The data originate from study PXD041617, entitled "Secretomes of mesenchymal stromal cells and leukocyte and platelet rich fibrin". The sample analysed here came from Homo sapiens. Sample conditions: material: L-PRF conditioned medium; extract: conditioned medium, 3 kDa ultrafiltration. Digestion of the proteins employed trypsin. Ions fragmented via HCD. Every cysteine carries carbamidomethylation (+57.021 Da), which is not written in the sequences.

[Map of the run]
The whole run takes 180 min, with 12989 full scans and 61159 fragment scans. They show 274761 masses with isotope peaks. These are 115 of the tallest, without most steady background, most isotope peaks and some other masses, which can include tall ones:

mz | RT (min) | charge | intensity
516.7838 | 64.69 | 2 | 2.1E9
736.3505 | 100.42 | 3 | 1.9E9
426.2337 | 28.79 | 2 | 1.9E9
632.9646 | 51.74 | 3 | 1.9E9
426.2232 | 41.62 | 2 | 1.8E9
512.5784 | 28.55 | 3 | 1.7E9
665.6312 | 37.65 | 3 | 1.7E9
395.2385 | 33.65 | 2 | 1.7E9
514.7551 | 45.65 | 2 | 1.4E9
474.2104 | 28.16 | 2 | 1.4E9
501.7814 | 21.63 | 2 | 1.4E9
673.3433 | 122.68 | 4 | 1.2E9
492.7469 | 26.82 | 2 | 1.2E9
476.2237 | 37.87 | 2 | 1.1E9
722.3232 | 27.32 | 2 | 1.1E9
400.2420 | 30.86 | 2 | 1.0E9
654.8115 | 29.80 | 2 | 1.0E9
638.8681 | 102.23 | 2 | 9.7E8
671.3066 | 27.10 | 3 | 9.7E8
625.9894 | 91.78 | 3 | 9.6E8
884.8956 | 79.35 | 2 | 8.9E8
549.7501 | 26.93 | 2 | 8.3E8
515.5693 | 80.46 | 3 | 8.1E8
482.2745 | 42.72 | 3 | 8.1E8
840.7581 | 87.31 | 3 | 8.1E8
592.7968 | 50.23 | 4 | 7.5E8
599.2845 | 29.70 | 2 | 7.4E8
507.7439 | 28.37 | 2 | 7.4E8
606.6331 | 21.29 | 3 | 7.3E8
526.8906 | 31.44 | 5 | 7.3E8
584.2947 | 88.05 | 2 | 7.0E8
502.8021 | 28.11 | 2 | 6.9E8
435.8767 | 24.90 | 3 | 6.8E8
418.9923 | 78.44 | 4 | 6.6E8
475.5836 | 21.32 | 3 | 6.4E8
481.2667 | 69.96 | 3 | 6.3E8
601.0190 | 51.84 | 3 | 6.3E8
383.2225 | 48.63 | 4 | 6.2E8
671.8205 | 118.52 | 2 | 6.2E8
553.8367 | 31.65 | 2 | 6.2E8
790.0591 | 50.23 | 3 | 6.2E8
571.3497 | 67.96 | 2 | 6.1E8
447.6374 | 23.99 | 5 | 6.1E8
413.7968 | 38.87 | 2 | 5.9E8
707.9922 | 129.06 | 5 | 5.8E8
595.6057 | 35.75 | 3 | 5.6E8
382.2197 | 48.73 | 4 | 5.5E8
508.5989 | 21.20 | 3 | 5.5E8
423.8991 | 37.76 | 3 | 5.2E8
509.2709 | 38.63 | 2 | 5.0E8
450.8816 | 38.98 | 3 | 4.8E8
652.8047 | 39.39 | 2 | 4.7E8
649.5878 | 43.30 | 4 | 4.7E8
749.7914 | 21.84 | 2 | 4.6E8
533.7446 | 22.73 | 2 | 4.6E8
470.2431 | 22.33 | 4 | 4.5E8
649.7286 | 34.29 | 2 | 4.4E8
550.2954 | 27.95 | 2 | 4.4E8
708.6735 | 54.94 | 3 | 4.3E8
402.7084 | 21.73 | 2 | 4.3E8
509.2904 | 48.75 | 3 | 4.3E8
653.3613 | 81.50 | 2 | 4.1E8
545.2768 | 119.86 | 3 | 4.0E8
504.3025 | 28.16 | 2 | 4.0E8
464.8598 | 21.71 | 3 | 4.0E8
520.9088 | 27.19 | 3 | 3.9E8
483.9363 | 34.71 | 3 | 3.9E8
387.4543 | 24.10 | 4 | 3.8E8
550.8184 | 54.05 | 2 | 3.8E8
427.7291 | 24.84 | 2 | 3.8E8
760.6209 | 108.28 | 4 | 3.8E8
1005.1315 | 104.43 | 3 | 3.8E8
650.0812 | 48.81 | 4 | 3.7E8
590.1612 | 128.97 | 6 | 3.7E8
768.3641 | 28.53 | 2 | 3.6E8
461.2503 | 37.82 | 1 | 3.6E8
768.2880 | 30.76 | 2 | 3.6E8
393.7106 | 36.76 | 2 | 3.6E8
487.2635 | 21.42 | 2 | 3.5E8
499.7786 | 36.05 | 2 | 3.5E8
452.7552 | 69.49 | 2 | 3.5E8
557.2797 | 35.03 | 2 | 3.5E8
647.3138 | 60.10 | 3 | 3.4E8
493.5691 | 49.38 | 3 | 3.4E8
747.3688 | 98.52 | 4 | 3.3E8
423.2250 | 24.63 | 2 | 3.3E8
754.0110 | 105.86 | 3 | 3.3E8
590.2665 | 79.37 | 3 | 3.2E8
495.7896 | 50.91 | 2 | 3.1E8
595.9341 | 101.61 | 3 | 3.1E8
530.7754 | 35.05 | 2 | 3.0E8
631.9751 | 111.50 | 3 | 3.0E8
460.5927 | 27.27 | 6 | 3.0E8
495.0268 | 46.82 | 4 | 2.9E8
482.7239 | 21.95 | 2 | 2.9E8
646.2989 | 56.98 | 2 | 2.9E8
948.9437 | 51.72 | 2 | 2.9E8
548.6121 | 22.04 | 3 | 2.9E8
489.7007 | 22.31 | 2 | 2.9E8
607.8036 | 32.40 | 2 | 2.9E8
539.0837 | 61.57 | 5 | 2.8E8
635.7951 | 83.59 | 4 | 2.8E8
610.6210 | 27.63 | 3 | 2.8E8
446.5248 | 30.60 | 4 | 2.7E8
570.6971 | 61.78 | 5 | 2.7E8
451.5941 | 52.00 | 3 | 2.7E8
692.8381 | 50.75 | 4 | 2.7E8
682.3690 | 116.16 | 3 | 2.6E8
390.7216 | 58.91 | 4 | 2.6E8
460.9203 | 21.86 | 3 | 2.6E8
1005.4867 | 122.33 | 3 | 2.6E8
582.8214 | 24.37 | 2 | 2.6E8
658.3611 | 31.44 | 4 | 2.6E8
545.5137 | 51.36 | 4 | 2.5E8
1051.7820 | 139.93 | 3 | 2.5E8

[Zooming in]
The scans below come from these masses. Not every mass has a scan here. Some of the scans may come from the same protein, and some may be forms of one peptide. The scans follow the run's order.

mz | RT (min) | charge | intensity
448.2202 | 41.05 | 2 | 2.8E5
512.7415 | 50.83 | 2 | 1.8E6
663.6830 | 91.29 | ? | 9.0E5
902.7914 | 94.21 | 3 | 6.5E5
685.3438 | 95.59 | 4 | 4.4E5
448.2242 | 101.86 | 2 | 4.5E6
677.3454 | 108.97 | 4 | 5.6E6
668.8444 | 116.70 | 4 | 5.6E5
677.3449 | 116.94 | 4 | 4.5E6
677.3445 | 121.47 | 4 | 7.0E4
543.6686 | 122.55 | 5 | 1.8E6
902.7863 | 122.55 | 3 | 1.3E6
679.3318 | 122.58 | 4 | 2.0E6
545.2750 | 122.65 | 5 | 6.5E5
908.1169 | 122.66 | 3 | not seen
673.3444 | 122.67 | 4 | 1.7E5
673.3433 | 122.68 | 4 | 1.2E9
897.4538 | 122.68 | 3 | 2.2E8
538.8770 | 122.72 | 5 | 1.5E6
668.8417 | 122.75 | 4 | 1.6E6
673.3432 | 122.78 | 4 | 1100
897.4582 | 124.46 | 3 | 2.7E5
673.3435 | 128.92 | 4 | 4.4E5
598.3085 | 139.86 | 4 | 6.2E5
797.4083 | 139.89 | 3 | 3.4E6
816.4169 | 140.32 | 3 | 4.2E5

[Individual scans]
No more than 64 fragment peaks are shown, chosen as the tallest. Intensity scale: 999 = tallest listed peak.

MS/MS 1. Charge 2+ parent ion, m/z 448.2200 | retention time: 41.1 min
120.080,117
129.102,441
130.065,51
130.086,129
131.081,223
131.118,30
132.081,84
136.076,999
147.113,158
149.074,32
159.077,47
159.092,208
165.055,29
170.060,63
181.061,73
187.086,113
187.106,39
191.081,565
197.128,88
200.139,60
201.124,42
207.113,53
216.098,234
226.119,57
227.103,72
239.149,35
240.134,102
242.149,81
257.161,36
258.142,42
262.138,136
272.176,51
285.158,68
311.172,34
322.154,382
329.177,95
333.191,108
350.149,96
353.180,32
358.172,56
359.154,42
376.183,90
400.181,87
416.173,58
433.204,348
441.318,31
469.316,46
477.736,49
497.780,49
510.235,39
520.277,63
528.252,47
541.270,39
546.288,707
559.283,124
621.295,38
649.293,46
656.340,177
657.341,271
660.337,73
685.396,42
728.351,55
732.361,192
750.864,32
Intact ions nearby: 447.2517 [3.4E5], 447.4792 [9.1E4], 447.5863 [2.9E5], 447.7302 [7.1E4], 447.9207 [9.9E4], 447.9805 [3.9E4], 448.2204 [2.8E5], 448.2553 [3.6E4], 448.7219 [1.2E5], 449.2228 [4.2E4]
Peak annotations: 147.113 is y_1 +K; 262.138 is y_2 +D; 376.183 is y_3 +N; 433.204 is y_4 +G; 546.288 is y_5 +L; 732.361 is y_6 +W; 350.149 is b_2 +YW; 129.102 is y_1-H2O; 130.086 is y_1-NH3; 358.172 is y_3-H2O; 359.154 is y_3-NH3; 416.173 is y_4-NH3; 322.154 is a_2; 285.158 is int(LGN); 400.181 is int(LGND); 136.076 is Imm-Y; 159.092 is Imm-W
Matches:
1. YWLGNDK, 0.99
From: Fibrinogen beta chain (FGB, P02675)

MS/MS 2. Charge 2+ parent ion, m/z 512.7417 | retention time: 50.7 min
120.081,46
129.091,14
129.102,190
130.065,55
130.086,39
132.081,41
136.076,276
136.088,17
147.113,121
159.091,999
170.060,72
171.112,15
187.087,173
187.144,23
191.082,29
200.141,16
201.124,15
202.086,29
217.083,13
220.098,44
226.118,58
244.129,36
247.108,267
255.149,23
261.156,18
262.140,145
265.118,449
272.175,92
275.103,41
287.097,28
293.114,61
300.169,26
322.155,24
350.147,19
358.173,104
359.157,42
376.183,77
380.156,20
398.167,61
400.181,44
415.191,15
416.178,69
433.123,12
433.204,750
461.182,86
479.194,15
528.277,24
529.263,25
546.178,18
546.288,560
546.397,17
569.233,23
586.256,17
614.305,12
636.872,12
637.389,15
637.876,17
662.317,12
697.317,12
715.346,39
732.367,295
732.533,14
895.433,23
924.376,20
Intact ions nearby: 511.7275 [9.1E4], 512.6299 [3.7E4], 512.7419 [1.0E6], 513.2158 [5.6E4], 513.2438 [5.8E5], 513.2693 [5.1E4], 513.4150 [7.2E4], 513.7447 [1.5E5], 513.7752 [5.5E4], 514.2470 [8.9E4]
Against scan 1, this peptide measures about 129.04 Da heavier. Recurring here: that scan's y_1, y_2, y_3, y_4, y_5 and y_6. Shifted by that mass: scan 1's b_2 to 479.194 (b_3 here).
Peak annotations: 147.113 is y_1 +K; 262.140 is y_2 +D; 376.183 is y_3 +N; 433.204 is y_4 +G; 546.288 is y_5 +L; 732.367 is y_6 +W; 895.433 is y_7 +Y; 293.114 is b_2 +EY; 479.194 is b_3 +W; 129.102 is y_1-H2O; 130.086 is y_1-NH3; 244.129 is y_2-H2O; 358.173 is y_3-H2O; 359.157 is y_3-NH3; 415.191 is y_4-H2O; 416.178 is y_4-NH3; 528.277 is y_5-H2O; 529.263 is y_5-NH3; 715.346 is y_6-NH3; 275.103 is b_2-H2O; 461.182 is b_3-H2O; 265.118 is a_2; 171.112 is int(LG); 272.175 is int(WL-CO); 287.097 is int(GND); 300.169 is int(WL); 322.155 is int(YW-CO); 350.147 is int(YW); 400.181 is int(LGND); 136.076 is Imm-Y; 159.091 is Imm-W
Matches:
1. EYWLGNDK, 0.99
From: Fibrinogen beta chain (FGB, P02675)

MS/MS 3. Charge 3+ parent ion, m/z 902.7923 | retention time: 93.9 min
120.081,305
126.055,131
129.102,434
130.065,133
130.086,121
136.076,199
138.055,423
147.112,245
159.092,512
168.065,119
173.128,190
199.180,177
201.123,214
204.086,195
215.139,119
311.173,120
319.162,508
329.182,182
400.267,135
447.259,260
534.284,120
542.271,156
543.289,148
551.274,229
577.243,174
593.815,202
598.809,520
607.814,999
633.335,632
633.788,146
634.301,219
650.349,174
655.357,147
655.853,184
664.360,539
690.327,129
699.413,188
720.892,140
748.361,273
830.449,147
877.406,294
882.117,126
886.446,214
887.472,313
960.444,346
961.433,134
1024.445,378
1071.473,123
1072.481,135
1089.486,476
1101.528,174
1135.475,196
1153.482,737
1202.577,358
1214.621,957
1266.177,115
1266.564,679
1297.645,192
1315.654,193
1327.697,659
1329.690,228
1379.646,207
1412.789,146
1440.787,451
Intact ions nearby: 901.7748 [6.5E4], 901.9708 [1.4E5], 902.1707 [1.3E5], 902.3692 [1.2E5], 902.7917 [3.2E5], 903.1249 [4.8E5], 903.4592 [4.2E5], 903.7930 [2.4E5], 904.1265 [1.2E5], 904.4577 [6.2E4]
Peak annotations: 147.112 is y_1 +K; 319.162 is y_3 +GD; 447.259 is y_4 +K; 633.335 is y_5 +W; 748.361 is y_6 +D; 877.406 is y_7 +E; 1024.445 is y_8 +M[Oxidation]; 1153.482 is y_9 +E; 577.243 is y_9++; 1266.564 is y_10 +I; 633.788 is y_10++; 1379.646 is y_11 +L; 690.327 is y_11++; 201.123 is b_2 +IS; 329.182 is b_3 +Q; 699.413 is b_6 +LTR; 830.449 is b_7 +M; 887.472 is b_8 +G; 543.289 is b_10++ +PT; 1214.621 is b_11 +E; 607.814 is b_11++; 1327.697 is b_12 +L; 664.360 is b_12++; 1440.787 is b_13 +L; 720.892 is b_13++; 129.102 is y_1-H2O; 130.086 is y_1-NH3; 960.444 is y_8-CH4SO; 1089.486 is y_9-CH4SO; 1135.475 is y_9-H2O; 1315.654 is y_11-CH4SO; 311.173 is b_3-H2O; 534.284 is b_10-H2O++; 598.809 is b_11-H2O++; 655.357 is b_12-H2O++; 173.128 is a_2; 1412.789 is a_13; 215.139 is int(LT); 159.092 is Imm-W; 655.853 is b_12-H2O++ isotope
Matches:
1. ISQLTRMGPTELLIEM[Oxidation]EDWKGDK, 0.99
From: Fibrinogen beta chain (FGB, P02675)

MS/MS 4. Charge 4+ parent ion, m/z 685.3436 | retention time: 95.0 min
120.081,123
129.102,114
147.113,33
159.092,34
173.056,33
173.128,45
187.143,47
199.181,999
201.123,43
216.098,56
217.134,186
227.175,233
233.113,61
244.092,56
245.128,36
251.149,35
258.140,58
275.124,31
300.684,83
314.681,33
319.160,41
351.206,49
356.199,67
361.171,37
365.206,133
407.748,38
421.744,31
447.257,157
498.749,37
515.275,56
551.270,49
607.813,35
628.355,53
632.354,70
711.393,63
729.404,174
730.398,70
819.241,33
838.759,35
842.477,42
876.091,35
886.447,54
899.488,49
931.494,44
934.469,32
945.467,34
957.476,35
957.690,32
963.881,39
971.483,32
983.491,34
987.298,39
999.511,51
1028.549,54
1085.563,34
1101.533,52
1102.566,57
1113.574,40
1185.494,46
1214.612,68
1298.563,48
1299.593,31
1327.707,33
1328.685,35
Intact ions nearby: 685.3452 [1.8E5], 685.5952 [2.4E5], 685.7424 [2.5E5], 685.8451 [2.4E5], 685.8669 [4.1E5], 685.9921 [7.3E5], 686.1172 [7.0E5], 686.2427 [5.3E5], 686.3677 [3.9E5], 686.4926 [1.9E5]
Peak annotations: 147.113 is y_1 +K; 319.160 is y_3 +GD; 447.257 is y_4 +K; 1185.494 is y_9; 1298.563 is y_10 +I; 201.123 is b_2 +IS; 1085.563 is b_10; 1214.612 is b_11 +E; 607.813 is b_11++; 1327.707 is b_12 +L; 129.102 is y_1-H2O; 971.483 is b_17-NH3++; 173.128 is a_2; 159.092 is Imm-W
Matches:
1. ISQLTRMGPTELLIEM[Oxidation]EDW[Dioxidation]KGDK, 0.35
From: Fibrinogen beta chain (FGB, P02675), if the peptide is right

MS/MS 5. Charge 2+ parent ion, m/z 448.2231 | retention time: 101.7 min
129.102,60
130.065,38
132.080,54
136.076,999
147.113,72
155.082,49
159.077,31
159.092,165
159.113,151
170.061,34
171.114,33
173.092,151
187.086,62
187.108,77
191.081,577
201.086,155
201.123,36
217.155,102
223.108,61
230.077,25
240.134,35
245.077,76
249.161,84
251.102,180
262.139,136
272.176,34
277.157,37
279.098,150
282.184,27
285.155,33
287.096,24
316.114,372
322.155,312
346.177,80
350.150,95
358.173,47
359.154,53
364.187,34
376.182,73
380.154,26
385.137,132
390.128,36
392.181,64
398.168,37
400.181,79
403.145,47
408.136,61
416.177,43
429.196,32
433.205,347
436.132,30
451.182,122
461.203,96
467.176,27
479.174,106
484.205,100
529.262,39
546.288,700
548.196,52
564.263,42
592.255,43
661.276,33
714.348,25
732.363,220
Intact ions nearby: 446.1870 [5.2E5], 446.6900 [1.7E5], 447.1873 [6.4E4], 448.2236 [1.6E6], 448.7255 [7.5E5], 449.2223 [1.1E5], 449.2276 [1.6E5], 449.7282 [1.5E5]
The same precursor as scan 1, but 61 min later. Recurring here: that scan's b_2, y_1, y_2, y_3, y_4, y_5 and y_6.
Peak annotations: 147.113 is y_1 +K; 262.139 is y_2 +D; 376.182 is y_3 +N; 433.205 is y_4 +G; 546.288 is y_5 +L; 732.363 is y_6 +W; 350.150 is b_2 +YW; 129.102 is y_1-H2O; 358.173 is y_3-H2O; 359.154 is y_3-NH3; 416.177 is y_4-NH3; 529.262 is y_5-NH3; 714.348 is y_6-H2O; 322.155 is a_2; 171.114 is int(LG); 230.077 is int(ND); 285.155 is int(LGN); 287.096 is int(GND); 400.181 is int(LGND); 136.076 is Imm-Y; 159.092 is Imm-W
Matches:
1. YWLGNDK, 0.90
From: Fibrinogen beta chain (FGB, P02675)

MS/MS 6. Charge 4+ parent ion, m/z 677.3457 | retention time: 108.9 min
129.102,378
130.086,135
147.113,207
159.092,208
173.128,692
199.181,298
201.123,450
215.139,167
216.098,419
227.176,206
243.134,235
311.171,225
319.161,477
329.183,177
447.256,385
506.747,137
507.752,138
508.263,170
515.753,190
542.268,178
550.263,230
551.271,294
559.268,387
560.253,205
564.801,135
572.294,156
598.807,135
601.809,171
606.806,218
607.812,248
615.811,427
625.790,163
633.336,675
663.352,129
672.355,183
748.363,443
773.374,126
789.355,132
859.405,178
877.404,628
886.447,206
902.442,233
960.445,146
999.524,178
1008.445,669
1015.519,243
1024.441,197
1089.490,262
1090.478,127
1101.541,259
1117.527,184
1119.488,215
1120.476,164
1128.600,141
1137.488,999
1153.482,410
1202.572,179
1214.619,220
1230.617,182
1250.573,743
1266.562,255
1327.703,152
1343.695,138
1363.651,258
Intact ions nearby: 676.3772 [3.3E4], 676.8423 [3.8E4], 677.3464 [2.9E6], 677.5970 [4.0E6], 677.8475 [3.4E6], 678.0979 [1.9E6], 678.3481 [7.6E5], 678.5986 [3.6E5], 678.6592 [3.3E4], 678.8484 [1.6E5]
The same neutral mass as scan 3, at another charge, but 15 min later. A modification may sit on another residue here, which would move the fragments between the two sites. Shared peaks include that scan's b_2, b_3, y_1, y_3, y_4, y_5, y_6 and y_7.
Peak annotations: 147.113 is y_1 +K; 319.161 is y_3 +GD; 447.256 is y_4 +K; 633.336 is y_5 +W; 748.363 is y_6 +D; 877.404 is y_7 +E; 1008.445 is y_8 +M; 1137.488 is y_9 +E; 1250.573 is y_10 +I; 625.790 is y_10++; 1363.651 is y_11 +L; 902.442 is y_15++; 201.123 is b_2 +IS; 329.183 is b_3 +Q; 1230.617 is b_11; 615.811 is b_11++; 1343.695 is b_12 +L; 672.355 is b_12++; 129.102 is y_1-H2O; 130.086 is y_1-NH3; 1119.488 is y_9-H2O; 311.171 is b_3-H2O; 886.447 is b_8-NH3; 606.806 is b_11-H2O++; 663.352 is b_12-H2O++; 173.128 is a_2; 199.181 is int(LL-CO); 215.139 is int(LT); 216.098 is int(SQ); 227.176 is int(LL); 243.134 is int(EL); 159.092 is Imm-W
Matches:
1. ISQLTRM[Oxidation]GPTELLIEMEDWKGDK, 0.99
From: Fibrinogen beta chain (FGB, P02675)

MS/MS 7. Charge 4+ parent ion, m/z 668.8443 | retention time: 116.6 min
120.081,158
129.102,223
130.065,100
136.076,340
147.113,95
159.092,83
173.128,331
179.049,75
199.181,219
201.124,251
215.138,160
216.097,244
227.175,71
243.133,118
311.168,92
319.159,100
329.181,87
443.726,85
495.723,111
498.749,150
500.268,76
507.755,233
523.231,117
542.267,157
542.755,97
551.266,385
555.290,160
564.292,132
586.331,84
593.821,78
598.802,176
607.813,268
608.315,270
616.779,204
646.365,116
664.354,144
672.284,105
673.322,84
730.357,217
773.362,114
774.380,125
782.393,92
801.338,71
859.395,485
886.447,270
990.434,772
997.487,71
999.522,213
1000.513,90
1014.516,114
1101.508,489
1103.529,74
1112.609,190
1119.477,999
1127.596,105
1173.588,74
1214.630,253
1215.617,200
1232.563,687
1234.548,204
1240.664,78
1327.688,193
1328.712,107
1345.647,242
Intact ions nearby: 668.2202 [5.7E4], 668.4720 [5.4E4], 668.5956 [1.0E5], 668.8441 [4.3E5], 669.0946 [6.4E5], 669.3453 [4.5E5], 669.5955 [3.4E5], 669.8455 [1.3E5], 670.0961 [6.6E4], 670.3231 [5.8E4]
Compared with scan 6, the neutral mass is about 34.01 Da lighter. Shared peaks include scan 6's b_2, b_3, y_1 and y_3.
Peak annotations: 147.113 is y_1 +K; 319.159 is y_3 +GD; 730.357 is y_6 +D[Dehydrated]WK; 859.395 is y_7 +E; 990.434 is y_8 +M; 495.723 is y_8++; 1119.477 is y_9 +E; 1232.563 is y_10 +I; 616.779 is y_10++; 1345.647 is y_11 +L; 673.322 is y_11++; 201.124 is b_2 +IS; 329.181 is b_3 +Q; 1214.630 is b_11; 607.813 is b_11++; 1327.688 is b_12 +L; 664.354 is b_12++; 129.102 is y_1-H2O; 311.168 is b_3-H2O; 598.802 is b_11-H2O++; 173.128 is a_2; 199.181 is int(LL-CO); 215.138 is int(LT); 216.097 is int(SQ); 227.175 is int(LL); 243.133 is int(EL); 159.092 is Imm-W; 608.315 is b_11++ isotope
Matches:
1. ISQLTRMGPTELLIEMED[Dehydrated]WKGDK, 0.80
2. ISQLTRMGPTELLIEMEDWKGD[Dehydrated]K, 0.05
The doubt is over which residue is modified.
From: Fibrinogen beta chain (FGB, P02675)

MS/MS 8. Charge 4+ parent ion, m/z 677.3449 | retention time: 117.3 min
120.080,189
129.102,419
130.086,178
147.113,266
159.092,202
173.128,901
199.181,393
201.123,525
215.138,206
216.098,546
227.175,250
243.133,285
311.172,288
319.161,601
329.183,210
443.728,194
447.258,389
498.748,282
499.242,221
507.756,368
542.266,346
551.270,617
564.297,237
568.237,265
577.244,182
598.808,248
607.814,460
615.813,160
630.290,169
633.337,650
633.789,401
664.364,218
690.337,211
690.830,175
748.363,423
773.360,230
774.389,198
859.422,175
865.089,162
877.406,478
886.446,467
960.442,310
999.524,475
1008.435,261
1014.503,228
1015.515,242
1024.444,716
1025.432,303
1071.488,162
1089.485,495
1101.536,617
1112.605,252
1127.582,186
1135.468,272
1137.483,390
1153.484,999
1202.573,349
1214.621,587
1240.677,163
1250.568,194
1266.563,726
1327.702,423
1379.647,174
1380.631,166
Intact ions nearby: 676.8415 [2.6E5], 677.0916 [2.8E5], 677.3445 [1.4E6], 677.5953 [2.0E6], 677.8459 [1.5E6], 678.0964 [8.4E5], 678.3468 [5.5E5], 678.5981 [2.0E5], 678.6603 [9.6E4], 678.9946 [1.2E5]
The same precursor as scan 6, but 8 min later. A modification may sit on another residue here, which would move the fragments between the two sites. Shared peaks include that scan's b_2, b_3, y_1, y_3, y_4, y_5, y_6 and y_7.
Peak annotations: 147.113 is y_1 +K; 319.161 is y_3 +GD; 447.258 is y_4 +K; 633.337 is y_5 +W; 748.363 is y_6 +D; 877.406 is y_7 +E; 1024.444 is y_8 +M[Oxidation]; 1153.484 is y_9 +E; 577.244 is y_9++; 1266.563 is y_10 +I; 633.789 is y_10++; 1379.647 is y_11 +L; 690.337 is y_11++; 865.089 is y_22+++; 201.123 is b_2 +IS; 329.183 is b_3 +Q; 1214.621 is b_11; 607.814 is b_11++; 1327.702 is b_12 +L; 664.364 is b_12++; 129.102 is y_1-H2O; 130.086 is y_1-NH3; 960.442 is y_8-CH4SO; 1089.485 is y_9-CH4SO; 1135.468 is y_9-H2O; 568.237 is y_9-H2O++; 1202.573 is y_10-CH4SO; 311.172 is b_3-H2O; 598.808 is b_11-H2O++; 173.128 is a_2; 199.181 is int(LL-CO); 215.138 is int(LT); 216.098 is int(SQ); 227.175 is int(LL); 243.133 is int(EL); 159.092 is Imm-W
Matches:
1. ISQLTRMGPTELLIEM[Oxidation]EDWKGDK, 0.99
From: Fibrinogen beta chain (FGB, P02675)

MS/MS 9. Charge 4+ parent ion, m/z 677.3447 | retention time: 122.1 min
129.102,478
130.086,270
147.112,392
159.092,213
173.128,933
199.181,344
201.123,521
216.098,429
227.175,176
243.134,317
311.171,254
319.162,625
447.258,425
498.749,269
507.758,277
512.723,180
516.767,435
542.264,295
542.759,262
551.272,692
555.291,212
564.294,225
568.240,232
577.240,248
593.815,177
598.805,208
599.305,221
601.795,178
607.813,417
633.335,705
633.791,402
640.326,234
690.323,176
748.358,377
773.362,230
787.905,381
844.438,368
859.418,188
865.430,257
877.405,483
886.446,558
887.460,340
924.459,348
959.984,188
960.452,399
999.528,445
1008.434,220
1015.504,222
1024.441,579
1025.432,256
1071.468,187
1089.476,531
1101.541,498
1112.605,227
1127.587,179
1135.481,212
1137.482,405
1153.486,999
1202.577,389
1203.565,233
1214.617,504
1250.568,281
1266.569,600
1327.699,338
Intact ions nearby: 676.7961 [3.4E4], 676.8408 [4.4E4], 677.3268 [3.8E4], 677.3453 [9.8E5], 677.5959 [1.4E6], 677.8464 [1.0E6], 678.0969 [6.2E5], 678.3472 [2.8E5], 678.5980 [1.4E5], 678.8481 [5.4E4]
The same precursor as scan 8, but 5 min later. Shared peaks include that scan's y_6, y_7, y_8, y_9, y_9++, y_10, y_10++ and y_11++.
Peak annotations: 147.112 is y_1 +K; 319.162 is y_3 +GD; 447.258 is y_4 +K; 633.335 is y_5 +W; 748.358 is y_6 +D; 877.405 is y_7 +E; 1024.441 is y_8 +M[Oxidation]; 512.723 is y_8++; 1153.486 is y_9 +E; 577.240 is y_9++; 1266.569 is y_10 +I; 633.791 is y_10++; 690.323 is y_11++ +L; 201.123 is b_2 +IS; 1214.617 is b_11; 607.813 is b_11++; 1327.699 is b_12 +L; 129.102 is y_1-H2O; 130.086 is y_1-NH3; 1135.481 is y_9-H2O; 568.240 is y_9-H2O++; 311.171 is b_3-H2O; 598.805 is b_11-H2O++; 599.305 is b_11-NH3++; 173.128 is a_2; 199.181 is int(LL-CO); 216.098 is int(SQ); 227.175 is int(LL); 243.134 is int(EL); 159.092 is Imm-W
Matches:
1. ISQLTRMGPTELLIEM[Oxidation]EDWKGDK, 0.99
From: Fibrinogen beta chain (FGB, P02675)

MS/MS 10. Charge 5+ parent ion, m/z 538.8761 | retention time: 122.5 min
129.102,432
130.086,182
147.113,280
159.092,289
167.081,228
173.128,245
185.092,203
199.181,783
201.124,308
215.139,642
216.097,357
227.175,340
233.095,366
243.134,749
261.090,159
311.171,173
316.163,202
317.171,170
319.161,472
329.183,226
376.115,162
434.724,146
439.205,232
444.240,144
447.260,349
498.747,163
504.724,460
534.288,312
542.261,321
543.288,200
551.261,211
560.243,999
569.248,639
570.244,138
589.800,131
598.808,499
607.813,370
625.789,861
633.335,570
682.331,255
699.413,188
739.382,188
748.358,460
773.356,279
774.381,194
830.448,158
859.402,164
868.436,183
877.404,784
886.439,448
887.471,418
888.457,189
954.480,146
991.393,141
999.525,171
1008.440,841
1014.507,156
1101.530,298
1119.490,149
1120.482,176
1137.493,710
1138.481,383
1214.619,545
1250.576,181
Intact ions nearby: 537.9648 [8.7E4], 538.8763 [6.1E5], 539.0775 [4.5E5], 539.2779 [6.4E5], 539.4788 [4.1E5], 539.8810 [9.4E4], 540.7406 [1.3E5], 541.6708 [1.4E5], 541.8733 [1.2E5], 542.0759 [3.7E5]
Against scan 9, the neutral mass is about 16.01 Da lighter. The peaks in common include scan 9's b_11, b_11++, y_1, y_3, y_4, y_5, y_6 and y_7. Moved by the same mass, divided by the ion's charge: that scan's y_8 to 1008.440, y_8++ to 504.724, y_9 to 1137.493, y_9++ to 569.248, y_10 to 1250.576.
Peak annotations: 147.113 is y_1 +K; 319.161 is y_3 +GD; 447.260 is y_4 +K; 633.335 is y_5 +W; 317.171 is y_5++; 748.358 is y_6 +D; 877.404 is y_7 +E; 439.205 is y_7++; 1008.440 is y_8 +M; 504.724 is y_8++; 1137.493 is y_9 +E; 569.248 is y_9++; 1250.576 is y_10 +I; 625.789 is y_10++; 682.331 is y_11++ +L; 201.124 is b_2 +IS; 329.183 is b_3 +Q; 699.413 is b_6 +LTR; 830.448 is b_7 +M; 887.471 is b_8 +G; 444.240 is b_8++; 543.288 is b_10++ +PT; 1214.619 is b_11 +E; 607.813 is b_11++; 129.102 is y_1-H2O; 130.086 is y_1-NH3; 859.402 is y_7-H2O; 1119.490 is y_9-H2O; 560.243 is y_9-H2O++; 311.171 is b_3-H2O; 534.288 is b_10-H2O++; 598.808 is b_11-H2O++; 173.128 is a_2; 199.181 is int(LL-CO); 215.139 is int(LT); 216.097 is int(SQ); 227.175 is int(LL); 233.095 is int(EM-CO); 243.134 is int(EL); 261.090 is int(EM); 376.115 is int(MED); 159.092 is Imm-W
Matches:
1. ISQLTRMGPTELLIEMEDWKGDK, 0.99
From: Fibrinogen beta chain (FGB, P02675)

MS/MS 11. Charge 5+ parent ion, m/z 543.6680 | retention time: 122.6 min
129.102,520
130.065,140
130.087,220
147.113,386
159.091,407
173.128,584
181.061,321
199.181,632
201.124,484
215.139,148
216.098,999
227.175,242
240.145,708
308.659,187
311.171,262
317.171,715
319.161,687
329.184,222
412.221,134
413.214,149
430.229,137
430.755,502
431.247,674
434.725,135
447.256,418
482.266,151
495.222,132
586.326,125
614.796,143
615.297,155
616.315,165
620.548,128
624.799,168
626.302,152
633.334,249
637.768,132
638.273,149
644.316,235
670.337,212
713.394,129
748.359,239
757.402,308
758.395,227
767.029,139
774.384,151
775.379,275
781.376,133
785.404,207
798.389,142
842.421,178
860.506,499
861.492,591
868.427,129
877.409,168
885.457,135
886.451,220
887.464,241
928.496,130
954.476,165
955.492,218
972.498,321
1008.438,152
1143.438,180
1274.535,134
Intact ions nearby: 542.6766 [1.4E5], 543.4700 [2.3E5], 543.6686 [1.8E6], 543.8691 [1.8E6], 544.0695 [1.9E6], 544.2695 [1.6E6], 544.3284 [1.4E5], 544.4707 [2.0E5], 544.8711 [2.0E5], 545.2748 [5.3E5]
Relative to scan 10, the neutral mass is about 23.96 Da heavier. Shared peaks include that scan's y_1, y_3, y_4, y_5, y_5++, y_6, y_7 and y_8. Moved by the same mass, divided by the ion's charge: that scan's y_10 to 1274.535, y_10++ to 637.768.
Peak annotations: 147.113 is y_1 +K; 319.161 is y_3 +GD; 447.256 is y_4 +K; 633.334 is y_5 +W; 317.171 is y_5++; 748.359 is y_6 +D; 877.409 is y_7 +E; 1008.438 is y_8 +M; 1274.535 is y_10 +IE[Cation:Al]; 637.768 is y_10++; 201.124 is b_2 +IS; 329.184 is b_3 +Q; 887.464 is b_8; 129.102 is y_1-H2O; 130.087 is y_1-NH3; 430.229 is y_4-NH3; 616.315 is y_5-NH3; 308.659 is y_5-NH3++; 1143.438 is y_9-H2O; 311.171 is b_3-H2O; 173.128 is a_2; 159.091 is Imm-W; 638.273 is y_10++ isotope
Matches:
1. ISQLTRMGPTELLIEMEDWKGDK + an aluminium ion in place of three protons (+23.958 Da) (site open), 0.90
From: Fibrinogen beta chain (FGB, P02675)

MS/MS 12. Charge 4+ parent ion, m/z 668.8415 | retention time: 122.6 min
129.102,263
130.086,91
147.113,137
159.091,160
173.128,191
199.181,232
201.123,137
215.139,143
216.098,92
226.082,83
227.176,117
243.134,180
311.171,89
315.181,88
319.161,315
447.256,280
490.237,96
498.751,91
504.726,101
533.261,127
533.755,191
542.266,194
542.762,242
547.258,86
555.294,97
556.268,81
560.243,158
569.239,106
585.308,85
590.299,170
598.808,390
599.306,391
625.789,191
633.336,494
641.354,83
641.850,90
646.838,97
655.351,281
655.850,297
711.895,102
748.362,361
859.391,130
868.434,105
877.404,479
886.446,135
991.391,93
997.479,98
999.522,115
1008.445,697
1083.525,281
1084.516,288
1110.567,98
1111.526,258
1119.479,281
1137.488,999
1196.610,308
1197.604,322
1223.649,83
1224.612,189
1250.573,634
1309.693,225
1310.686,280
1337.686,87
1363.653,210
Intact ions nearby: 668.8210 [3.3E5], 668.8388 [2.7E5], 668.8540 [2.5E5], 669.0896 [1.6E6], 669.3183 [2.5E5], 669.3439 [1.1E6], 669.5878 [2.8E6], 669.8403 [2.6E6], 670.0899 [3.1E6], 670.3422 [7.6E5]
Peak annotations: 147.113 is y_1 +K; 319.161 is y_3 +GD; 447.256 is y_4 +K; 633.336 is y_5 +W; 748.362 is y_6 +D; 877.404 is y_7 +E; 1008.445 is y_8 +M; 504.726 is y_8++; 1137.488 is y_9 +E; 1250.573 is y_10 +I; 625.789 is y_10++; 1363.653 is y_11 +L; 201.123 is b_2 +IS; 1196.610 is b_11; 598.808 is b_11++; 1309.693 is b_12 +L; 655.351 is b_12++; 711.895 is b_13++ +L; 129.102 is y_1-H2O; 130.086 is y_1-NH3; 859.391 is y_7-H2O; 1119.479 is y_9-H2O; 560.243 is y_9-H2O++; 311.171 is b_3-H2O; 590.299 is b_11-NH3++; 646.838 is b_12-NH3++; 1197.604 is b_21-NH3++; 173.128 is a_2; 199.181 is int(LL-CO); 215.139 is int(EL-CO); 216.098 is int(SQ); 227.176 is int(LL); 243.134 is int(EL); 315.181 is int(WK); 159.091 is Imm-W; 599.306 is b_11++ isotope; 655.850 is b_12++ isotope; 1310.686 is b_12 isotope
Matches:
1. ISQLT[Dehydrated]RMGPTELLIEMEDWKGDK, 0.35
2. ISQLTRMGPT[Dehydrated]ELLIEMEDWKGDK, 0.35
3. ISQLTRMGPTE[Dehydrated]LLIEMEDWKGDK, 0.15
The doubt is over which residue is modified.
From: Fibrinogen beta chain (FGB, P02675)

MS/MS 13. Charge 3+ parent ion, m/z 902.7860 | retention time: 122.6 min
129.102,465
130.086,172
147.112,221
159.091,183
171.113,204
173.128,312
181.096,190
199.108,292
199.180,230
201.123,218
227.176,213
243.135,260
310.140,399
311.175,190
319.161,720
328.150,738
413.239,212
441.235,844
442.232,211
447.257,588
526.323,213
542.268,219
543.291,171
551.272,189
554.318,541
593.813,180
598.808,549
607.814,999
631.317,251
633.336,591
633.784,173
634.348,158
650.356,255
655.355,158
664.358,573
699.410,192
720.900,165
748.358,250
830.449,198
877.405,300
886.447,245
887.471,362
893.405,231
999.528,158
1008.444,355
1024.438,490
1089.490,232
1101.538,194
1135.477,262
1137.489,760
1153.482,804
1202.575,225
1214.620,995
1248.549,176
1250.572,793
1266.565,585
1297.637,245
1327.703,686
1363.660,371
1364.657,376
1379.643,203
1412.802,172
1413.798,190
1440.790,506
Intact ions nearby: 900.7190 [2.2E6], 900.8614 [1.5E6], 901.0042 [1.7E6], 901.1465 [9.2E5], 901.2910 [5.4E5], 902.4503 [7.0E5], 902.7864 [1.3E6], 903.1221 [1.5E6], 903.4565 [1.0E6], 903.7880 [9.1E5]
The same neutral mass as scan 9, at another charge and at about the same time. The peaks in common include that scan's y_4, y_5, y_6, y_7, y_8, y_9, y_10 and y_10++.
Peak annotations: 147.112 is y_1 +K; 319.161 is y_3 +GD; 447.257 is y_4 +K; 633.336 is y_5 +W; 748.358 is y_6 +D; 877.405 is y_7 +E; 1024.438 is y_8 +M[Oxidation]; 1153.482 is y_9 +E; 1266.565 is y_10 +I; 633.784 is y_10++; 1379.643 is y_11 +L; 201.123 is b_2 +IS; 699.410 is b_6; 830.449 is b_7 +M; 887.471 is b_8 +G; 543.291 is b_10++ +PT; 1214.620 is b_11 +E; 607.814 is b_11++; 1327.703 is b_12 +L; 664.358 is b_12++; 1440.790 is b_13 +L; 720.900 is b_13++; 129.102 is y_1-H2O; 130.086 is y_1-NH3; 1089.490 is y_9-CH4SO; 1135.477 is y_9-H2O; 1202.575 is y_10-CH4SO; 1248.549 is y_10-H2O; 311.175 is b_3-H2O; 598.808 is b_11-H2O++; 655.355 is b_12-H2O++; 173.128 is a_2; 171.113 is int(PT-CO); 181.096 is int(PT-H2O); 199.108 is int(PT); 199.180 is int(LL-CO); 227.176 is int(LL); 243.135 is int(EL); 310.140 is int(PTE-H2O); 328.150 is int(PTE); 441.235 is int(PTEL); 554.318 is int(PTELL); 159.091 is Imm-W
Matches:
1. ISQLTRMGPTELLIEM[Oxidation]EDWKGDK, 0.99
From: Fibrinogen beta chain (FGB, P02675)

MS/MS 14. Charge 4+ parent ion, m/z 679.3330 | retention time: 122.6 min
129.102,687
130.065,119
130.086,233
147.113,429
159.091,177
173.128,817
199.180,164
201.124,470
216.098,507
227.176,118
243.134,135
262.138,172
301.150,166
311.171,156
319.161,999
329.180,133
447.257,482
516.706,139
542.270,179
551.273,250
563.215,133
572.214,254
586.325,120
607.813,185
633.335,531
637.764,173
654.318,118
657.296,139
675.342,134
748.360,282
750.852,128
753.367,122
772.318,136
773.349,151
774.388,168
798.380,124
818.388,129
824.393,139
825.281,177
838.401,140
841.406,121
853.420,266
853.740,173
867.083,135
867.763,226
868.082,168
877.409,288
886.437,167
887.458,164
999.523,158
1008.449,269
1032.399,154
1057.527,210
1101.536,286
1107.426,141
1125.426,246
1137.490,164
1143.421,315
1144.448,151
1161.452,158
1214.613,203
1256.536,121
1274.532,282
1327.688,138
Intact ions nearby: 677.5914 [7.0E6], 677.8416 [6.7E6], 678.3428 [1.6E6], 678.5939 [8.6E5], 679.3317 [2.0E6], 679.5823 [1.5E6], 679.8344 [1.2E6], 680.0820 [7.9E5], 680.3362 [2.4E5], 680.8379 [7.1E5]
The same neutral mass as scan 11, at another charge and at about the same time. A modification may sit on another residue here, which would move the fragments between the two sites. Recurring here: that scan's b_3, y_1, y_3, y_4, y_5, y_6, y_10 and y_10++.
Peak annotations: 147.113 is y_1 +K; 262.138 is y_2 +D; 319.161 is y_3 +G; 447.257 is y_4 +K; 633.335 is y_5 +W; 748.360 is y_6 +D; 1032.399 is y_8 +ME[Cation:Al]; 516.706 is y_8++; 1161.452 is y_9 +E; 1274.532 is y_10 +I; 637.764 is y_10++; 750.852 is y_12++ +LL; 1008.449 is y_17++; 867.763 is y_22+++; 201.124 is b_2 +IS; 329.180 is b_3 +Q; 1214.613 is b_11; 607.813 is b_11++; 1327.688 is b_12 +L; 818.388 is b_21+++; 129.102 is y_1-H2O; 130.086 is y_1-NH3; 301.150 is y_3-H2O; 1143.421 is y_9-H2O; 572.214 is y_9-H2O++; 1256.536 is y_10-H2O; 311.171 is b_3-H2O; 173.128 is a_2; 199.180 is int(LL-CO); 216.098 is int(SQ); 227.176 is int(LL); 243.134 is int(EL); 159.091 is Imm-W
Matches:
1. ISQLTRMGPTELLIEMEDWKGDK plus an aluminium ion in place of three protons (+23.958 Da), site not determined, 0.90
From: Fibrinogen beta chain (FGB, P02675)

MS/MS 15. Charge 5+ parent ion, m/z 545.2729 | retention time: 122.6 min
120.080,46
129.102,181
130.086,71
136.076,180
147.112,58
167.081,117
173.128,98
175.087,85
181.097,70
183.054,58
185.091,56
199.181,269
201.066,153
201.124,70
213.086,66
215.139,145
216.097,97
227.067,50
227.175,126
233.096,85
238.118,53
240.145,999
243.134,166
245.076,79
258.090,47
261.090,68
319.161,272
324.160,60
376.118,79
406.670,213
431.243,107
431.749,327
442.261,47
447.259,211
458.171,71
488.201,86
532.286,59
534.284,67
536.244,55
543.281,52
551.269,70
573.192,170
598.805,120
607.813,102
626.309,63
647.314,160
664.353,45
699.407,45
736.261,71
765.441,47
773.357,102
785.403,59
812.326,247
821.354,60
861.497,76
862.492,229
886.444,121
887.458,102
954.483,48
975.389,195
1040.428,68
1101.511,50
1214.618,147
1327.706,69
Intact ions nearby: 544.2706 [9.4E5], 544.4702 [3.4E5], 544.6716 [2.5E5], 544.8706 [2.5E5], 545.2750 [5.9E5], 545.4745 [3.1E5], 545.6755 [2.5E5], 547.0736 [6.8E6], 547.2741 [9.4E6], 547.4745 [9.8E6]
Peak annotations: 147.112 is y_1 +K; 319.161 is y_3 +GD; 447.259 is y_4 +K; 1040.428 is y_8; 201.124 is b_2 +IS; 442.261 is b_4 +QL; 699.407 is b_6 +TR; 1214.618 is b_11; 607.813 is b_11++; 1327.706 is b_12 +L; 664.353 is b_12++; 129.102 is y_1-H2O; 130.086 is y_1-NH3; 647.314 is y_5-H2O; 324.160 is y_5-H2O++; 534.284 is b_10-H2O++; 598.805 is b_11-H2O++; 173.128 is a_2; 376.118 is int(MED)
Matches:
1. ISQLTRMGPTELLIEMEDW[Dioxidation]KGDK, 0.30
2. ISQLTRMGPTELLIEM[Dioxidation]EDWKGDK, 0.05
The doubt is over which residue is modified.
From: Fibrinogen beta chain (FGB, P02675), if the peptide is right

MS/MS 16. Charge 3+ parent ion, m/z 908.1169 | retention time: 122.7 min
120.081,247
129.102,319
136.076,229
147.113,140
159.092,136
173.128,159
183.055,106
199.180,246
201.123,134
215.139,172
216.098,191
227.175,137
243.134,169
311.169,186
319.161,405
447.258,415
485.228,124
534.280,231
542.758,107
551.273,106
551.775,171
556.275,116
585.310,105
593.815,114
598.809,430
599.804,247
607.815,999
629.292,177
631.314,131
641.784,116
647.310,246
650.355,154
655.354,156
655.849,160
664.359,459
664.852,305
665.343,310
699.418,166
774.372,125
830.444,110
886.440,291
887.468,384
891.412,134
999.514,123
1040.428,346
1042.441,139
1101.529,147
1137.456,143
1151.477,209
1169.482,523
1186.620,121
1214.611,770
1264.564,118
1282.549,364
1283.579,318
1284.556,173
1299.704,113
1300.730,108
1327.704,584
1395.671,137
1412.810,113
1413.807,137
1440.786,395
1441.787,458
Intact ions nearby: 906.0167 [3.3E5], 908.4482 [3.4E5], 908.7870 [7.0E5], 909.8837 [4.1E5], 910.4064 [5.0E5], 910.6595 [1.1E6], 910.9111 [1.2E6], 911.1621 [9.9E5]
Against scan 10, the neutral mass is about 31.98 Da heavier. The peaks in common include scan 10's b_6, b_7, b_8, b_11, b_11++, y_1, y_3 and y_4. Moved by the same mass, divided by the ion's charge: that scan's y_8 to 1040.428, y_9 to 1169.482, y_10 to 1282.549, y_10++ to 641.784.
Peak annotations: 147.113 is y_1 +K; 319.161 is y_3 +GD; 447.258 is y_4 +K; 1040.428 is y_8; 1169.482 is y_9 +E; 1282.549 is y_10 +I; 641.784 is y_10++; 1395.671 is y_11 +L; 201.123 is b_2 +IS; 699.418 is b_6; 830.444 is b_7 +M; 887.468 is b_8 +G; 1214.611 is b_11 +PTE; 607.815 is b_11++; 1327.704 is b_12 +L; 664.359 is b_12++; 1440.786 is b_13 +L; 129.102 is y_1-H2O; 647.310 is y_5-H2O; 1151.477 is y_9-H2O; 1264.564 is y_10-H2O; 311.169 is b_3-H2O; 534.280 is b_10-H2O++; 598.809 is b_11-H2O++; 655.354 is b_12-H2O++; 655.849 is b_12-NH3++; 173.128 is a_2; 1186.620 is a_11; 1299.704 is a_12; 199.180 is int(LL-CO); 215.139 is int(LT); 216.098 is int(SQ); 227.175 is int(LL); 243.134 is int(EL); 159.092 is Imm-W; 1441.787 is b_13 isotope
Matches:
1. ISQLTRMGPTELLIEMEDW[Dioxidation]KGDK, 0.85
From: Fibrinogen beta chain (FGB, P02675)

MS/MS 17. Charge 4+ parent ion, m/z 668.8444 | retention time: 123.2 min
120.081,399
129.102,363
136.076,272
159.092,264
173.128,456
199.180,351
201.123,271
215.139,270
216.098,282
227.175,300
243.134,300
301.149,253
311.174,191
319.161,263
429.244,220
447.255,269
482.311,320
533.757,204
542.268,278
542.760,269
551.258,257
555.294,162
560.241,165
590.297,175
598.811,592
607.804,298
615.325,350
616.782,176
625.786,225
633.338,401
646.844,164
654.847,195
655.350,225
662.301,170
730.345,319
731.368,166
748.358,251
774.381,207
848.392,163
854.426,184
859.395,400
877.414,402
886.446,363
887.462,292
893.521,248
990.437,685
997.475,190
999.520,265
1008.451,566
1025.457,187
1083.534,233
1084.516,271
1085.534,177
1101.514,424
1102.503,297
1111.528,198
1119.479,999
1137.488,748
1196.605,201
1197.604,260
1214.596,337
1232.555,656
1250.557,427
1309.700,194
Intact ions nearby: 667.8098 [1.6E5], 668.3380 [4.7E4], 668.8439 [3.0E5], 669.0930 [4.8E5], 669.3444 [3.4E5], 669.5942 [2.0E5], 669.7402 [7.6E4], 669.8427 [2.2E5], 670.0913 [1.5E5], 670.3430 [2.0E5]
Peak annotations: none
Matches: no reliable match

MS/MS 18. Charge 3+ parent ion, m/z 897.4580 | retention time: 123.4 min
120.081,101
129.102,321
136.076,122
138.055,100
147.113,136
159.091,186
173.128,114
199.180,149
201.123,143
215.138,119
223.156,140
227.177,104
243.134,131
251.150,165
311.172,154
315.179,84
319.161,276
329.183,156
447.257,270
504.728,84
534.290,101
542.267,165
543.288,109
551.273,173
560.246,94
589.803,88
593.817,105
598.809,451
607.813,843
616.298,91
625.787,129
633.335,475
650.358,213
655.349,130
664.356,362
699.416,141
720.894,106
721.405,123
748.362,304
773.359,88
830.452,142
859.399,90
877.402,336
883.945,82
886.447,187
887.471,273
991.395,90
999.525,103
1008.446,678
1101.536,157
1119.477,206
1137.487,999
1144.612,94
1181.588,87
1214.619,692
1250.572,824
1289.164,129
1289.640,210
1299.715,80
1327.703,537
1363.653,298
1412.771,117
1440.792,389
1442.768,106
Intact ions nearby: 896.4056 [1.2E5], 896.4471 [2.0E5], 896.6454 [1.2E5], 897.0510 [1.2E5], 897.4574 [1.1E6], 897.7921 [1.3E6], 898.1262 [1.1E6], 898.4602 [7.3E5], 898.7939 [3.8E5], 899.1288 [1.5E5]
The same neutral mass as scan 10, at another charge. Shared peaks include scan 10's y_5, y_6, y_7, y_8, y_8++, y_9, y_10 and y_10++.
Peak annotations: 147.113 is y_1 +K; 319.161 is y_3 +GD; 447.257 is y_4 +K; 633.335 is y_5 +W; 748.362 is y_6 +D; 877.402 is y_7 +E; 1008.446 is y_8 +M; 504.728 is y_8++; 1137.487 is y_9 +E; 1250.572 is y_10 +I; 625.787 is y_10++; 1363.653 is y_11 +L; 1181.588 is y_20++; 201.123 is b_2 +IS; 329.183 is b_3 +Q; 699.416 is b_6 +LTR; 830.452 is b_7 +M; 887.471 is b_8 +G; 543.288 is b_10++ +PT; 1214.619 is b_11 +E; 607.813 is b_11++; 1327.703 is b_12 +L; 664.356 is b_12++; 1440.792 is b_13 +L; 720.894 is b_13++; 129.102 is y_1-H2O; 859.399 is y_7-H2O; 1119.477 is y_9-H2O; 560.246 is y_9-H2O++; 311.172 is b_3-H2O; 534.290 is b_10-H2O++; 598.809 is b_11-H2O++; 655.349 is b_12-H2O++; 173.128 is a_2; 1299.715 is a_12; 199.180 is int(LL-CO); 215.138 is int(LT); 227.177 is int(LL); 243.134 is int(EL); 315.179 is int(WK); 159.091 is Imm-W
Matches:
1. ISQLTRMGPTELLIEMEDWKGDK, 0.99
From: Fibrinogen beta chain (FGB, P02675)

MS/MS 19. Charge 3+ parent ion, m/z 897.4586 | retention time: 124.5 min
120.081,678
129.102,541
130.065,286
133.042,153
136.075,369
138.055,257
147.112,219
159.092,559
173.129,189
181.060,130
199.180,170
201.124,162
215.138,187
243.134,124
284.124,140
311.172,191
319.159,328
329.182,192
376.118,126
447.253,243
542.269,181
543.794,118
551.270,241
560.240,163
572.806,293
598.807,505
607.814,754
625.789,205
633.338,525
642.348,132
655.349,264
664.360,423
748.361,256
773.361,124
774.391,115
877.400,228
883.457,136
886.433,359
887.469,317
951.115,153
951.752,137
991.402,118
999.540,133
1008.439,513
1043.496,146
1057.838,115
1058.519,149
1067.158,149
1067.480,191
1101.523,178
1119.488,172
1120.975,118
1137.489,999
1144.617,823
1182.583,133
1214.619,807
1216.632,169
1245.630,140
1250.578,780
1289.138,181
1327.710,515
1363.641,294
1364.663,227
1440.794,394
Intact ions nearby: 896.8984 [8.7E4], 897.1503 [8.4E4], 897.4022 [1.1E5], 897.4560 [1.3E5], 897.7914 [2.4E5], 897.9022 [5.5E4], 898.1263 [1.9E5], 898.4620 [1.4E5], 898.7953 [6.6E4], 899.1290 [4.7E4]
Same precursor as scan 18. Shared peaks include scan 18's y_5, y_6, y_7, y_8, y_9, y_10, y_10++ and y_11.
Peak annotations: 147.112 is y_1 +K; 319.159 is y_3 +GD; 447.253 is y_4 +K; 633.338 is y_5 +W; 748.361 is y_6 +D; 877.400 is y_7 +E; 1008.439 is y_8 +M; 1137.489 is y_9 +E; 1250.578 is y_10 +I; 625.789 is y_10++; 1363.641 is y_11 +L; 1245.630 is y_21++; 1289.138 is y_22++ +S; 201.124 is b_2 +IS; 329.182 is b_3 +Q; 887.469 is b_8; 1214.619 is b_11 +PTE; 607.814 is b_11++; 1327.710 is b_12 +L; 664.360 is b_12++; 1440.794 is b_13 +L; 129.102 is y_1-H2O; 991.402 is y_8-NH3; 1119.488 is y_9-H2O; 560.240 is y_9-H2O++; 311.172 is b_3-H2O; 598.807 is b_11-H2O++; 655.349 is b_12-H2O++; 173.129 is a_2; 215.138 is int(LT); 243.134 is int(EL); 376.118 is int(MED); 159.092 is Imm-W
Matches:
1. ISQLTRMGPTELLIEMEDWKGDK, 0.99
From: Fibrinogen beta chain (FGB, P02675)

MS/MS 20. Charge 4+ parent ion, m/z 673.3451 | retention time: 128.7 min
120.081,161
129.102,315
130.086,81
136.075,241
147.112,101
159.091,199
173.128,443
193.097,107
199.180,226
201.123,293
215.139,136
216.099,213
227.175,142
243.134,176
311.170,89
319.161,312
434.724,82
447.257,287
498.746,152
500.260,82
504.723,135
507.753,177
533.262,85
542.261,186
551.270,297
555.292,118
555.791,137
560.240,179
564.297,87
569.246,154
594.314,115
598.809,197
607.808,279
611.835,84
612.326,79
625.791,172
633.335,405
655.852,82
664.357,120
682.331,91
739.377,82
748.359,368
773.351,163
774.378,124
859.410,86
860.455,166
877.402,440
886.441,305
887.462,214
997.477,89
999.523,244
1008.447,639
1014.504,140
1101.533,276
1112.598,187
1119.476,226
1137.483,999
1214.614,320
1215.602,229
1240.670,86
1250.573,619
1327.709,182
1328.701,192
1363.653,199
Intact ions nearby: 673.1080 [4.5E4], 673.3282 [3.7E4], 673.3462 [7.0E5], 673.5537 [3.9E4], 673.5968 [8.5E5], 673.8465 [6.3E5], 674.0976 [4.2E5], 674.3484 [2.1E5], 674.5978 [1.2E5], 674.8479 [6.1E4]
Same neutral mass as scan 18, at another charge, but 5 min later. Recurring here: scan 18's y_6, y_7, y_8, y_8++, y_9, y_10, y_10++ and y_11.
Peak annotations: 147.112 is y_1 +K; 319.161 is y_3 +GD; 447.257 is y_4 +K; 633.335 is y_5 +W; 748.359 is y_6 +D; 877.402 is y_7 +E; 1008.447 is y_8 +M; 504.723 is y_8++; 1137.483 is y_9 +E; 569.246 is y_9++; 1250.573 is y_10 +I; 625.791 is y_10++; 1363.653 is y_11 +L; 682.331 is y_11++; 201.123 is b_2 +IS; 887.462 is b_8; 1214.614 is b_11 +PTE; 607.808 is b_11++; 1327.709 is b_12 +L; 664.357 is b_12++; 129.102 is y_1-H2O; 130.086 is y_1-NH3; 1119.476 is y_9-H2O; 560.240 is y_9-H2O++; 311.170 is b_3-H2O; 598.809 is b_11-H2O++; 655.852 is b_12-NH3++; 173.128 is a_2; 199.180 is int(LL-CO); 215.139 is int(LT); 216.099 is int(SQ); 227.175 is int(LL); 243.134 is int(EL); 159.091 is Imm-W; 1328.701 is b_12 isotope
Matches:
1. ISQLTRMGPTELLIEMEDWKGDK, 0.99
From: Fibrinogen beta chain (FGB, P02675)

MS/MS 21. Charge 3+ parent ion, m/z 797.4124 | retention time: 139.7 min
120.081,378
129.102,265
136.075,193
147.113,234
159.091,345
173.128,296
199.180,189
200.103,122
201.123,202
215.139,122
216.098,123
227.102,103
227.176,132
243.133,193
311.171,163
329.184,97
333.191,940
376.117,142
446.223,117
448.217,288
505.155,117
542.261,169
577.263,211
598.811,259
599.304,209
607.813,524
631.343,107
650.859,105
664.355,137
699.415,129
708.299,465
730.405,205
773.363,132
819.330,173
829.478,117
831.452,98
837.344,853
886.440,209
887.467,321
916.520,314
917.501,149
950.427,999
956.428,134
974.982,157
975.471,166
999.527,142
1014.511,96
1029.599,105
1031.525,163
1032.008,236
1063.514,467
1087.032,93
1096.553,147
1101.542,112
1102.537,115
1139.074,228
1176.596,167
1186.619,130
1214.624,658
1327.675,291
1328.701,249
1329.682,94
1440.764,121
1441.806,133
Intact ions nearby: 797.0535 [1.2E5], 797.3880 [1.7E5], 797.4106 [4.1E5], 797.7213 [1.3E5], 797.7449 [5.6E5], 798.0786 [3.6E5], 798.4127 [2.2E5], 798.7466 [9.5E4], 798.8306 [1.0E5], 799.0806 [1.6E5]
Against scan 10, this peptide measures about 300.13 Da lighter. The peaks in common include scan 10's b_2, b_3, b_6, b_8, b_11, b_11++ and y_1. Shifted by that mass: scan 10's y_6 to 448.217 (y_3 here), y_7 to 577.263 (y_4 here), y_8 to 708.299 (y_5 here), y_10 to 950.427 (y_7 here).
Peak annotations: 147.113 is y_1 +K; 333.191 is y_2 +W; 448.217 is y_3 +D; 577.263 is y_4 +E; 708.299 is y_5 +M; 837.344 is y_6 +E; 950.427 is y_7 +I; 1063.514 is y_8 +L; 1176.596 is y_9 +L; 974.982 is y_16++; 1031.525 is y_17++ +L; 1139.074 is y_19++ +SQ; 201.123 is b_2 +IS; 329.184 is b_3 +Q; 699.415 is b_6 +LTR; 887.467 is b_8 +MG; 1214.624 is b_11 +PTE; 607.813 is b_11++; 664.355 is b_12++ +L; 1440.764 is b_13 +L; 129.102 is y_1-H2O; 216.098 is y_3-NH3++; 819.330 is y_6-H2O; 1087.032 is y_18-NH3++; 311.171 is b_3-H2O; 598.811 is b_11-H2O++; 599.304 is b_11-NH3++; 173.128 is a_2; 1186.619 is a_11; 199.180 is int(LL-CO); 215.139 is int(LT); 227.176 is int(LL); 243.133 is int(EL); 376.117 is int(MED); 159.091 is Imm-W
Matches:
1. ISQLTRMGPTELLIEMEDWK, 0.99
From: Fibrinogen beta chain (FGB, P02675)
Another precursor seems to contribute: AQEACGPLEMDSALSVVQNLEK (3+, m/z 797.06): 200.103 is b_2; 631.343 is y_5; 730.405 is y_6; 829.478 is y_7; 1029.599 is y_9

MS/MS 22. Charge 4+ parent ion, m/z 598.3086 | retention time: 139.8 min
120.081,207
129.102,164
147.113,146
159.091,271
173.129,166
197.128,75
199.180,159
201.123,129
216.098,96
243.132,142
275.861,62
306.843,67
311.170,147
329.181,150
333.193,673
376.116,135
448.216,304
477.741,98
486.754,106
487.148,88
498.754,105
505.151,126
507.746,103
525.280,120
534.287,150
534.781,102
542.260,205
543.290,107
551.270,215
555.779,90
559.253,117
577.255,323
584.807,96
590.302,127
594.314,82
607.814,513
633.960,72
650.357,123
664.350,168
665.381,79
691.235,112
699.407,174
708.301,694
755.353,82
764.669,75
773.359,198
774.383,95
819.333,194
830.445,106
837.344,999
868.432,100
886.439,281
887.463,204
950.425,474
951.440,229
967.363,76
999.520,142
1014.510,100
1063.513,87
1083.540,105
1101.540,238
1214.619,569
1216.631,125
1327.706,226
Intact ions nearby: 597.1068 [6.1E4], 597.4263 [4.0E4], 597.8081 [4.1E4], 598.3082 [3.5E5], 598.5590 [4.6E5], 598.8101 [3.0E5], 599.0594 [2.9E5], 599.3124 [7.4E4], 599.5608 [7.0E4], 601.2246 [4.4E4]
Same neutral mass as scan 21, at another charge and at about the same time. Recurring here: scan 21's y_1, y_2, y_3, y_4, y_5, y_6, y_7 and y_8.
Peak annotations: 147.113 is y_1 +K; 333.193 is y_2 +W; 448.216 is y_3 +D; 577.255 is y_4 +E; 708.301 is y_5 +M; 837.344 is y_6 +E; 950.425 is y_7 +I; 1063.513 is y_8 +L; 201.123 is b_2 +IS; 329.181 is b_3 +Q; 699.407 is b_6 +LTR; 830.445 is b_7 +M; 887.463 is b_8 +G; 543.290 is b_10++ +PT; 1214.619 is b_11 +E; 607.814 is b_11++; 1327.706 is b_12 +L; 664.350 is b_12++; 129.102 is y_1-H2O; 216.098 is y_3-NH3++; 559.253 is y_4-H2O; 819.333 is y_6-H2O; 311.170 is b_3-H2O; 534.287 is b_10-H2O++; 534.781 is b_10-NH3++; 173.129 is a_2; 243.132 is int(EL); 376.116 is int(MED); 159.091 is Imm-W
Matches:
1. ISQLTRMGPTELLIEMEDWK, 0.99
From: Fibrinogen beta chain (FGB, P02675)

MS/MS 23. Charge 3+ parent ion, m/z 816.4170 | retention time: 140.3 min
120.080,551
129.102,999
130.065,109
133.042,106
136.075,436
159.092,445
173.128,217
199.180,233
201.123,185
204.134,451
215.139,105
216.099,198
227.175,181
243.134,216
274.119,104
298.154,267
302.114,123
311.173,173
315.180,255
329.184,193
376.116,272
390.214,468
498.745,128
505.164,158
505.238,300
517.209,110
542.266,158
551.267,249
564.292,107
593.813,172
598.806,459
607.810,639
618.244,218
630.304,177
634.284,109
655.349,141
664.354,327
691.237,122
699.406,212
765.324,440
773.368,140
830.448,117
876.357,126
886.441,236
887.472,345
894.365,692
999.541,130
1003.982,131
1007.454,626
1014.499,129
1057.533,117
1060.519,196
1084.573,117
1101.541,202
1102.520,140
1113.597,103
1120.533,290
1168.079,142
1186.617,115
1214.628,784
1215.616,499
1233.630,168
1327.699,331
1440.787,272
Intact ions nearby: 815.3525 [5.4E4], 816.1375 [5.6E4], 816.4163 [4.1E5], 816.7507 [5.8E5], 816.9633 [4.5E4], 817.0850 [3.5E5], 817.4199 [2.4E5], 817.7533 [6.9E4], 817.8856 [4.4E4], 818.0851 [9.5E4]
Peak annotations: none
Matches: no reliable match

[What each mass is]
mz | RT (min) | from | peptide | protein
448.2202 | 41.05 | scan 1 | YWLGNDK | FGB
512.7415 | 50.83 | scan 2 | EYWLGNDK | FGB
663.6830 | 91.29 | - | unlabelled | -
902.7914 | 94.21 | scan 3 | ISQLTRMGPTELLIEM[Oxidation]EDWKGDK | FGB
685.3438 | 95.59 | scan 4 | ISQLTRMGPTELLIEM[Oxidation]EDW[Dioxidation]KGDK (only a guess) | FGB, if the peptide is right
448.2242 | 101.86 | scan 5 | YWLGNDK | FGB
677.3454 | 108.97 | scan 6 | ISQLTRM[Oxidation]GPTELLIEMEDWKGDK | FGB
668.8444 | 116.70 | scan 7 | ISQLTRMGPTELLIEMED[Dehydrated]WKGDK (site uncertain) | FGB
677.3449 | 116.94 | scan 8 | ISQLTRMGPTELLIEM[Oxidation]EDWKGDK | FGB
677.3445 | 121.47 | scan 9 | ISQLTRMGPTELLIEM[Oxidation]EDWKGDK | FGB
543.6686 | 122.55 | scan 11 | ISQLTRMGPTELLIEMEDWKGDK and an aluminium ion in place of three protons (+23.958 Da), position not fixed by the fragments | FGB
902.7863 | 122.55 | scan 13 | ISQLTRMGPTELLIEM[Oxidation]EDWKGDK | FGB
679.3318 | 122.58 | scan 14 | ISQLTRMGPTELLIEMEDWKGDK plus an aluminium ion in place of three protons (+23.958 Da), site not determined | FGB
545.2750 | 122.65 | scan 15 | ISQLTRMGPTELLIEMEDW[Dioxidation]KGDK (only a guess) | FGB, if the peptide is right
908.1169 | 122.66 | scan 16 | ISQLTRMGPTELLIEMEDW[Dioxidation]KGDK | FGB
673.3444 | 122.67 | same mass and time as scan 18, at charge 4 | ISQLTRMGPTELLIEMEDWKGDK | FGB
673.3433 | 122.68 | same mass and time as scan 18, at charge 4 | ISQLTRMGPTELLIEMEDWKGDK | FGB
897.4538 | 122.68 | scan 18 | ISQLTRMGPTELLIEMEDWKGDK | FGB
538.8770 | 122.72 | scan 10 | ISQLTRMGPTELLIEMEDWKGDK | FGB
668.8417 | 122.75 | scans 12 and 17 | ISQLT[Dehydrated]RMGPTELLIEMEDWKGDK (site uncertain) | FGB
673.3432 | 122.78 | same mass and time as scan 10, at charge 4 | ISQLTRMGPTELLIEMEDWKGDK | FGB
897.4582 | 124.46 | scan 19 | ISQLTRMGPTELLIEMEDWKGDK | FGB
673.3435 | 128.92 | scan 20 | ISQLTRMGPTELLIEMEDWKGDK | FGB
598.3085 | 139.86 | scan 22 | ISQLTRMGPTELLIEMEDWK | FGB
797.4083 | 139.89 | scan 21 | ISQLTRMGPTELLIEMEDWK | FGB
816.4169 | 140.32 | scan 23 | unlabelled | -

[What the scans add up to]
- Scans 1, 2, 3, 5, 6, 7, 8, 9, 10, 11, 12, 13, 14, 16, 18, 19, 20, 21 and 22: 4 peptides of Fibrinogen beta chain (FGB, P02675). These scans cover residues 321-351 of its 491 residues. Scans 4 and 15 may belong here too.